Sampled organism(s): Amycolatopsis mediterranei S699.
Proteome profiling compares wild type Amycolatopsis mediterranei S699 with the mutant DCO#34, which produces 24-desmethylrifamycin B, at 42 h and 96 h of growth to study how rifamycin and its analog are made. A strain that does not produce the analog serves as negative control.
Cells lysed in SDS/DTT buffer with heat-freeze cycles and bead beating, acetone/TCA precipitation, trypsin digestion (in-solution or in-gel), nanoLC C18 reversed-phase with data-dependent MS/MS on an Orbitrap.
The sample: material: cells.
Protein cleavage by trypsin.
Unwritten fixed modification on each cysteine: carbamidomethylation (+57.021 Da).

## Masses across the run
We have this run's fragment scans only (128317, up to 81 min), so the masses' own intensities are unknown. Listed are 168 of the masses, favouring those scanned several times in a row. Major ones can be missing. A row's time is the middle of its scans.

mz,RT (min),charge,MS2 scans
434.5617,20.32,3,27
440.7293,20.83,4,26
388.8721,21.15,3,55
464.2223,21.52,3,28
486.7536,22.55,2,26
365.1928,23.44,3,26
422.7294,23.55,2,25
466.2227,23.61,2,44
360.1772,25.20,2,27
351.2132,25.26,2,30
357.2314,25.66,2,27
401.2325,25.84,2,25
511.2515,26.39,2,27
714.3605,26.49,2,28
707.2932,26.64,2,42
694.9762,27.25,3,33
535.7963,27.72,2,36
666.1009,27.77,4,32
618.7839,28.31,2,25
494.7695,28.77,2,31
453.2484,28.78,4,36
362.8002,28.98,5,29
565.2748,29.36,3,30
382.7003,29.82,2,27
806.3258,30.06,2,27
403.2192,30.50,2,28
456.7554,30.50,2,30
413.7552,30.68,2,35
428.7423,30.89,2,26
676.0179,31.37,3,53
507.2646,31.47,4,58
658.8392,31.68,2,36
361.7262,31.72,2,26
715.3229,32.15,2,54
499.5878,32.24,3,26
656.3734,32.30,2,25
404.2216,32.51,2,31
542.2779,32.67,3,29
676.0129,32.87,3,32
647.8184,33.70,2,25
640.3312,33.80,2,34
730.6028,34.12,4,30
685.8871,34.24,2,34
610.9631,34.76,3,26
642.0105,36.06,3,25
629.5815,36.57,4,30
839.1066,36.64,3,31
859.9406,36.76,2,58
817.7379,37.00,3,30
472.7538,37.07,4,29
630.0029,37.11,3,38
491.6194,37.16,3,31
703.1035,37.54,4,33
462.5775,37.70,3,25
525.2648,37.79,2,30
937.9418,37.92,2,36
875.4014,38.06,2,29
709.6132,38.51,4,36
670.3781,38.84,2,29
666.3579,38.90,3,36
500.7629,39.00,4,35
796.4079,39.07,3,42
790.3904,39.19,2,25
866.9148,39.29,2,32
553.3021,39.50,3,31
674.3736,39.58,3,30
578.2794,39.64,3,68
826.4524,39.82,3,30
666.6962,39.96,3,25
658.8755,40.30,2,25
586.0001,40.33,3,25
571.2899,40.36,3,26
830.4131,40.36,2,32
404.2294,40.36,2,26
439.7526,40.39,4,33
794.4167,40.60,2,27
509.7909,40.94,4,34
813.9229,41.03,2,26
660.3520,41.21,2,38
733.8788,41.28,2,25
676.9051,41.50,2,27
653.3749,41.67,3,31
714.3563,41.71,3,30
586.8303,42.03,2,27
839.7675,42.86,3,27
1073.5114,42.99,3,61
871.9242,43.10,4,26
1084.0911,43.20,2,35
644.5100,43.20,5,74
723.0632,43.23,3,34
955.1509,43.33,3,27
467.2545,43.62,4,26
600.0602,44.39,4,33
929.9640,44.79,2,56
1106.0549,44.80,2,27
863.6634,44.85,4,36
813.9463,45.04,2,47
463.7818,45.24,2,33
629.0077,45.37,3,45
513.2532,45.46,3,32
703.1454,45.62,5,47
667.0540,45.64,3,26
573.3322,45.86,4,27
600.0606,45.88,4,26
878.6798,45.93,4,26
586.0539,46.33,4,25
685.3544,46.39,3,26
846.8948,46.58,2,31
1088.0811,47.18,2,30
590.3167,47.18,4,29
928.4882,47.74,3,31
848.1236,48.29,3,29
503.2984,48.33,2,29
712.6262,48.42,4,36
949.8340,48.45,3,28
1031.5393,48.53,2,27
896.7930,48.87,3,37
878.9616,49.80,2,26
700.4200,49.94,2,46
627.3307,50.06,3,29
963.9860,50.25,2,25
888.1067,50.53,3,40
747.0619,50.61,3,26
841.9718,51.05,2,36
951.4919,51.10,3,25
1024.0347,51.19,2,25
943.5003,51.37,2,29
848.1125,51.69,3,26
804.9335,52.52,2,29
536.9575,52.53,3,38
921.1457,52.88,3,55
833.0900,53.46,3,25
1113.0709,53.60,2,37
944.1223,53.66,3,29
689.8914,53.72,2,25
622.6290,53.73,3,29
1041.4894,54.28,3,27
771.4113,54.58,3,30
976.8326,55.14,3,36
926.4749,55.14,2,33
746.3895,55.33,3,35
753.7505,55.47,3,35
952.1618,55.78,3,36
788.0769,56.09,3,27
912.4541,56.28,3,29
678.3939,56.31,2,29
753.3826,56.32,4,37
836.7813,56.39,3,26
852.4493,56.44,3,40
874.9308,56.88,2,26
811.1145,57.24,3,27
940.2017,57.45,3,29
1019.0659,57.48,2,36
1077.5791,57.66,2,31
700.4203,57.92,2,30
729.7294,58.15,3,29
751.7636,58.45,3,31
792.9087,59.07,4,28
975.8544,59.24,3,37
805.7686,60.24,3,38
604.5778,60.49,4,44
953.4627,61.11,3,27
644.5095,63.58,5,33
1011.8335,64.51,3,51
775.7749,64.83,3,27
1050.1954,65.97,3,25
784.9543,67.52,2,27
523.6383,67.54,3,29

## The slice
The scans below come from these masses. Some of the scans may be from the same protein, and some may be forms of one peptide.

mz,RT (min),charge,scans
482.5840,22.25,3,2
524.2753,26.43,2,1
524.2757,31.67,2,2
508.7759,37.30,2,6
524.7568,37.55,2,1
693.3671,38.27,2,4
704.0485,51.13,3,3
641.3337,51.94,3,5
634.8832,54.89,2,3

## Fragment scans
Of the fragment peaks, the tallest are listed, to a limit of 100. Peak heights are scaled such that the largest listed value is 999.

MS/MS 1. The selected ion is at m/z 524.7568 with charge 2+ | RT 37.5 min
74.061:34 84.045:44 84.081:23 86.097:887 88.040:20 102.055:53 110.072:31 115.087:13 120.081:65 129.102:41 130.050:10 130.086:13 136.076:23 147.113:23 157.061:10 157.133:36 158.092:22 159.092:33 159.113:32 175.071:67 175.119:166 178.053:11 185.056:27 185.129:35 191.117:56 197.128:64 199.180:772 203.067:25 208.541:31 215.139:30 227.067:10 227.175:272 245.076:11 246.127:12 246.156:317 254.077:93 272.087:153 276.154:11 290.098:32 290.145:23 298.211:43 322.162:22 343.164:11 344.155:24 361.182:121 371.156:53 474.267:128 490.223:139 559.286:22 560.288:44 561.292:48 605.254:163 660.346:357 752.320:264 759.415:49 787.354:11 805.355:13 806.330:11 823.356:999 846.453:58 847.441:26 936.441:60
Annotation: y1 175.119 | y2 290.145 | y3 361.182 | y4 474.267 | y5 660.346 | y6 759.415 | y7 846.453 | b2 203.067 | b3 290.098 | y1-NH3 158.092 | y3-NH3 344.155 | y5-NH3++ 322.162 | b2-H2O 185.056 | b3-H2O 272.087 | b4-H2O 371.156 | a1 88.040 | a2 175.071 | imm L/I 86.097 | imm W 159.092
What it could be:
1. DSSVWIADR | 0.99
Apparently also in the isolation window: LIAFDEDAR/2 at m/z 525.27, with b2 227.175 | y2 246.156 | b3 298.211 | y4 490.223 | y5 605.254 | y6 752.320 | y7 823.356 | y8 936.441

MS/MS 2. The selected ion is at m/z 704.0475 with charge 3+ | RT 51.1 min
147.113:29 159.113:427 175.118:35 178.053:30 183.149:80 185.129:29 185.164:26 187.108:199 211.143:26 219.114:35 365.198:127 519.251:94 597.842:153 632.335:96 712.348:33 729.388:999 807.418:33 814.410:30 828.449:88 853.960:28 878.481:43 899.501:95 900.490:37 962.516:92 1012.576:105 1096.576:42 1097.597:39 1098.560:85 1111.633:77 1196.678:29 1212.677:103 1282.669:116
Annotation: y1 175.118 | y4 519.251 | y5 632.335 | y6 729.388 | y6++ 365.198 | y7 828.449 | y8 899.501 | y9 1012.576 | y10 1111.633 | y11 1212.677 | y18++ 962.516 | b2 187.108 | b11 1098.560 | b13 1282.669 | y11-H2O++ 597.842 | a2 159.113 | PI-CO internal 183.149 | IA internal 185.129 | PI internal 211.143 | FA internal 219.114
What it could be:
1. SVFADGIAHTVLAVPIEQSR | 0.99

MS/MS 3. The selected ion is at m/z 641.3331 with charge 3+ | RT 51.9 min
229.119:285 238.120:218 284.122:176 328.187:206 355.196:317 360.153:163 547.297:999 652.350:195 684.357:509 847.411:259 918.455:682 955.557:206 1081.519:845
Annotation: y4 547.297 | y5 684.357 | y6 847.411 | y7 918.455 | y8 1081.519 | b3-H2O 284.122 | LD internal 229.119 | VLD internal 328.187
What it could be:
1. ETAVLDLVYAYHPQFR | 0.90

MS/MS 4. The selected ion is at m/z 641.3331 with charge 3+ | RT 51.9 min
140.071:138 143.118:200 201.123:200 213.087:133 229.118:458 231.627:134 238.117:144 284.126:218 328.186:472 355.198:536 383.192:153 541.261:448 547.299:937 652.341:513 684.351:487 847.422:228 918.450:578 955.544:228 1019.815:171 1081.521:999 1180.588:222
Same precursor as scan 3 and at about the same time. Shared peaks include that scan's y4, y5, y6, y7 and y8.
Annotation: y4 547.299 | y5 684.351 | y6 847.422 | y7 918.450 | y8 1081.521 | y8++ 541.261 | y9 1180.588 | b2-H2O 213.087 | b3-H2O 284.126 | b4-H2O 383.192 | LD-CO internal 201.123 | LD internal 229.118 | VLD internal 328.186
What it could be:
1. ETAVLDLVYAYHPQFR | 0.90

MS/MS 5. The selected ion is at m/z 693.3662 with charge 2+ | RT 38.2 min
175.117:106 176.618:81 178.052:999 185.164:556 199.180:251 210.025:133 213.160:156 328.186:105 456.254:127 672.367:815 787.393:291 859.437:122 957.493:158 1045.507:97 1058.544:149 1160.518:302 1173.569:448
Annotation: y1 175.117 | y6 672.367 | y7 787.393 | y9 957.493 | y10 1058.544 | y11 1173.569 | b2 213.160 | b3 328.186 | a2 185.164
What it could be:
1. VIDTGLDPVTAER | 0.99

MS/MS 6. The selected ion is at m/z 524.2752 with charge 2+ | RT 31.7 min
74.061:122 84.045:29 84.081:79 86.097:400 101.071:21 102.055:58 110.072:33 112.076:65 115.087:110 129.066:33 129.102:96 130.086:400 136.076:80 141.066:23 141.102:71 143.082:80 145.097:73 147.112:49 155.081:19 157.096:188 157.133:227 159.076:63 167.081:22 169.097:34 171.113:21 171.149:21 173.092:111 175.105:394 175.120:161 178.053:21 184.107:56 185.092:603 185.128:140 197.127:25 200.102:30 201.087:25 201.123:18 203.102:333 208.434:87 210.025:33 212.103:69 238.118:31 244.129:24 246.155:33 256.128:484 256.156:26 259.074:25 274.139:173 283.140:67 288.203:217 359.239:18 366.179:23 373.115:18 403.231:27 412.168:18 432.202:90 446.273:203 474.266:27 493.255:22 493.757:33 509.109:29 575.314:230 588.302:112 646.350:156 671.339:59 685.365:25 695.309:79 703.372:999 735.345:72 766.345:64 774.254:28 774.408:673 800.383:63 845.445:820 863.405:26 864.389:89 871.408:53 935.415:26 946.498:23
Annotation: y1 175.120 | y2 246.155 | y3 359.239 | y4 446.273 | y5 575.314 | y6 646.350 | y7 703.372 | y8 774.408 | y9 845.445 | y10 946.498 | b2 203.102 | b3 274.139 | y7-H2O 685.365 | b2-H2O 185.092 | b3-H2O 256.128 | a1 74.061 | a2 175.105 | AG-CO internal 101.071 | AA-CO internal 115.087 | AG internal 129.066 | AA internal 143.082 | TA-CO internal 145.097 | TA-H2O internal 155.081 | LA-CO internal 157.133 | TA internal 173.092 | LA internal 185.128 | AAG internal 200.102 | AE internal 201.087 | SL internal 201.123 | TAA internal 244.129 | imm E-H2O 84.045 | imm L/I 86.097 | imm E 102.055
What it could be:
1. TTAAGAESLAR | 0.99

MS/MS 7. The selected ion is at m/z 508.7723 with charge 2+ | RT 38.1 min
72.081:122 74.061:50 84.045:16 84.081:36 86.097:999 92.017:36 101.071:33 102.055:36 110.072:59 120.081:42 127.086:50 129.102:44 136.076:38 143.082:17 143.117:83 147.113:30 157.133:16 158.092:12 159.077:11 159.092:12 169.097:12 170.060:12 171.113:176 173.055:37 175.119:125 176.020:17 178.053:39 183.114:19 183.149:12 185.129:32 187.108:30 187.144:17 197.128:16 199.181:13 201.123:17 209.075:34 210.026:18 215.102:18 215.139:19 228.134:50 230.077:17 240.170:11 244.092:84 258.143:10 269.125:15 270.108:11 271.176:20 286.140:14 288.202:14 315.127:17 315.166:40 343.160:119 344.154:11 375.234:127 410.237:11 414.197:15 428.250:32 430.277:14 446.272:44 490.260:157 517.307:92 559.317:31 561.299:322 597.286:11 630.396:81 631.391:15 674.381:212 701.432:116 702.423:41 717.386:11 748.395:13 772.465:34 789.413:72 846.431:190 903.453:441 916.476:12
Annotation: y1 175.119 | y2 288.202 | y3 375.234 | y4 490.260 | y5 561.299 | y6 674.381 | y7 789.413 | y8 846.431 | y9 903.453 | b2 171.113 | b3 228.134 | b4 343.160 | y1-NH3 158.092 | y2-NH3 271.176 | a2 143.117 | a4 315.166 | LA-CO internal 157.133 | GD internal 173.055 | SL-H2O internal 183.114 | LA internal 185.129 | SL internal 201.123 | GGD internal 230.077 | GDL internal 286.140 | imm L/I 86.097
What it could be:
1. LGGDLADSLR | 0.99

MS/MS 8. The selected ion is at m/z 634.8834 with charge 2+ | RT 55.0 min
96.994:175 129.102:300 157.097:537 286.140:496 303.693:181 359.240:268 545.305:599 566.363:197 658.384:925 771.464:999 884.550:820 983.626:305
Annotation: y3 359.240 | y5 545.305 | y6 658.384 | y7 771.464 | y8 884.550 | y9 983.626 | b2 157.097 | b3 286.140 | a2 129.102
What it could be:
1. GVEVLLLADALR | 0.99

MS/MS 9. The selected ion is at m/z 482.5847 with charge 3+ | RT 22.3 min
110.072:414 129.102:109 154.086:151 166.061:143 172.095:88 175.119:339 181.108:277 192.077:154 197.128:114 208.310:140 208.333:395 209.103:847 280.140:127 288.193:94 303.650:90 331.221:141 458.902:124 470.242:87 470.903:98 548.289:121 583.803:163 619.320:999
Annotation: y1 175.119 | y2 331.221 | y8++ 470.242 | y10++ 548.289 | y11++ 583.803 | y12++ 619.320 | y13+++ 458.902 | b2 209.103 | b3 280.140 | a2 181.108 | imm H 110.072
What it could be:
1. AHAAGVHAAVDDRR | 0.90

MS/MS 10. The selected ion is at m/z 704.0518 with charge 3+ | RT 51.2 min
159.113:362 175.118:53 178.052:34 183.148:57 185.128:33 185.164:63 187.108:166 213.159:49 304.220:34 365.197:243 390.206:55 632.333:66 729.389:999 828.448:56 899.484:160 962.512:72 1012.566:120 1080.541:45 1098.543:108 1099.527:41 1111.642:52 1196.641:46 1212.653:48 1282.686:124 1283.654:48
The same precursor as scan 2 and at about the same time. Recurring here: scan 2's y5, y6, y6++, y7, y8, y9, y10 and y18++.
Annotation: y1 175.118 | y3 390.206 | y5 632.333 | y6 729.389 | y6++ 365.197 | y7 828.448 | y8 899.484 | y9 1012.566 | y10 1111.642 | y18++ 962.512 | b2 187.108 | b11 1098.543 | b13 1282.686 | b11-H2O 1080.541 | a2 159.113 | IA internal 185.128 | VL-CO internal 185.164 | VL internal 213.159
What it could be:
1. SVFADGIAHTVLAVPIEQSR | 0.90

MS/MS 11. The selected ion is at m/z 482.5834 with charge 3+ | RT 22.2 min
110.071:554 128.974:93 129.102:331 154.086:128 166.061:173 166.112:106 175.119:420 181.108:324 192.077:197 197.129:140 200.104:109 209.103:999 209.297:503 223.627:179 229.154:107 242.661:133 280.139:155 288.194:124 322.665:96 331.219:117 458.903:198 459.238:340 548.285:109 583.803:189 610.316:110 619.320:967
Same precursor as scan 9 and at about the same time. Recurring here: that scan's b2, b3, y1, y2, y10++, y11++, y12++ and y13+++.
Annotation: y1 175.119 | y2 331.219 | y2++ 166.112 | y3++ 223.627 | y10++ 548.285 | y11++ 583.803 | y12++ 619.320 | y13+++ 458.903 | b2 209.103 | b3 280.139 | b7++ 322.665 | y12-H2O++ 610.316 | a2 181.108 | AAG internal 200.104 | imm H 110.071
What it could be:
1. AHAAGVHAAVDDRR | 0.99

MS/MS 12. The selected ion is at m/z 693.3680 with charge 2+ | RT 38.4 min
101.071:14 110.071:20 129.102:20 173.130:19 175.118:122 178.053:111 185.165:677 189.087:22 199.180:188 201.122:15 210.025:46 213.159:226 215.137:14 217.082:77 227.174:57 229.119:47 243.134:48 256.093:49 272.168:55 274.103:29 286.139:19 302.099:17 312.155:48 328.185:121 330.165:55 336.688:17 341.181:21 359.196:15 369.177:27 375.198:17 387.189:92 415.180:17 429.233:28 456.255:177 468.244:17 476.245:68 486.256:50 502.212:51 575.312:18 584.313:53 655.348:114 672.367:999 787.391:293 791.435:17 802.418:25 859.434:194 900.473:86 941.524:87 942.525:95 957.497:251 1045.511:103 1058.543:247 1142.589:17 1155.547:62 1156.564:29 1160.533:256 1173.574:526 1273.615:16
Same precursor as scan 5 and at about the same time. Shared peaks include that scan's b2, b3, y1, y6, y7, y9, y10 and y11.
Annotation: y1 175.118 | y3 375.198 | y4 476.245 | y5 575.312 | y6 672.367 | y6++ 336.688 | y7 787.391 | y8 900.473 | y9 957.497 | y10 1058.543 | y11 1173.574 | b2 213.159 | b3 328.185 | b4 429.233 | b5 486.256 | b5-H2O 468.244 | a2 185.165 | VT-CO internal 173.130 | DT-CO internal 189.087 | VT internal 201.122 | DT internal 217.082 | ID internal 229.119 | DTG-H2O internal 256.093 | DTG internal 274.103 | GLD internal 286.139 | DPV internal 312.155 | IDT internal 330.165 | IDTG internal 387.189
What it could be:
1. VIDTGLDPVTAER | 0.99

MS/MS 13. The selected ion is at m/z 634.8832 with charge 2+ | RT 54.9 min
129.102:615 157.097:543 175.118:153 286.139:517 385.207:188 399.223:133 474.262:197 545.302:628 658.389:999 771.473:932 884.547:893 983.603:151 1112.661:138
The same precursor as scan 8 and at about the same time. The peaks in common include scan 8's b2, b3, y5, y6, y7 and y8.
Annotation: y1 175.118 | y4 474.262 | y5 545.302 | y6 658.389 | y7 771.473 | y8 884.547 | y10 1112.661 | b2 157.097 | b3 286.139 | b4 385.207 | a2 129.102
What it could be:
1. GVEVLLLADALR | 0.99

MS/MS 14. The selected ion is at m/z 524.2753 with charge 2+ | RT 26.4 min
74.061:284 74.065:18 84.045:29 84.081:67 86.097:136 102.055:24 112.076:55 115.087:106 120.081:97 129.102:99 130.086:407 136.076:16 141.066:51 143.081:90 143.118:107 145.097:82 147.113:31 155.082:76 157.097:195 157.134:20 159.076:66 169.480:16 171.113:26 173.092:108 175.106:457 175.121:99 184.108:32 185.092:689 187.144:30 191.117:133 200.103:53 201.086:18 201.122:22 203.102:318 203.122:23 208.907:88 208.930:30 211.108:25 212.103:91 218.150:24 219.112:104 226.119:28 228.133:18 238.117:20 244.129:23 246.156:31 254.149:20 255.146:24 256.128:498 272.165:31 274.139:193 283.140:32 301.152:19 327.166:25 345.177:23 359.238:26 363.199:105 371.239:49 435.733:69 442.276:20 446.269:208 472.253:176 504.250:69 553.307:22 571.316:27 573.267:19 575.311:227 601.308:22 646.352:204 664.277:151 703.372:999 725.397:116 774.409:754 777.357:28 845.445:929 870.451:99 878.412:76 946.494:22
The same precursor as scan 6, but 5 min earlier. Shared peaks include scan 6's y3, y4, y5, y6, y7, y8, y9 and y10.
Annotation: y1 175.121 | y2 246.156 | y3 359.238 | y4 446.269 | y5 575.311 | y6 646.352 | y7 703.372 | y8 774.409 | y9 845.445 | y10 946.494 | b2 203.102 | b3 274.139 | b4 345.177 | b2-H2O 185.092 | b3-H2O 256.128 | b4-H2O 327.166 | a1 74.061 | a2 175.106 | AA-CO internal 115.087 | AA internal 143.081 | TA-CO internal 145.097 | TA-H2O internal 155.082 | TA internal 173.092 | AAG internal 200.103 | AE internal 201.086 | SL internal 201.122 | TAA-H2O internal 226.119 | TAA internal 244.129 | TAAG internal 301.152 | imm E-H2O 84.045 | imm L/I 86.097 | imm E 102.055
What it could be:
1. TTAAGAESLAR | 0.99

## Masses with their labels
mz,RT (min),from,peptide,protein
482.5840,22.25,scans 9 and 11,AHAAGVHAAVDDRR,arcA
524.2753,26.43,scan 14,TTAAGAESLAR,arcA
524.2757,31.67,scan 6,TTAAGAESLAR,arcA
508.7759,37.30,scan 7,LGGDLADSLR,arcA
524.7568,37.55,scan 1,DSSVWIADR,arcA
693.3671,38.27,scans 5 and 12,VIDTGLDPVTAER,arcA
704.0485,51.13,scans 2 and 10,SVFADGIAHTVLAVPIEQSR,arcA
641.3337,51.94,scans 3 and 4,ETAVLDLVYAYHPQFR,arcA
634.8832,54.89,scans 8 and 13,GVEVLLLADALR,arcA

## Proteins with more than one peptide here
- Scans 1, 2, 3, 4, 5, 6, 7, 8, 9, 10, 11, 12, 13 and 14: 8 peptides of Arginine deiminase (arcA, A0A9R0NQB8). These scans cover residues 57-68, 76-99, 154-162, 176-191, 225-255 and 318-330 of its 394 residues.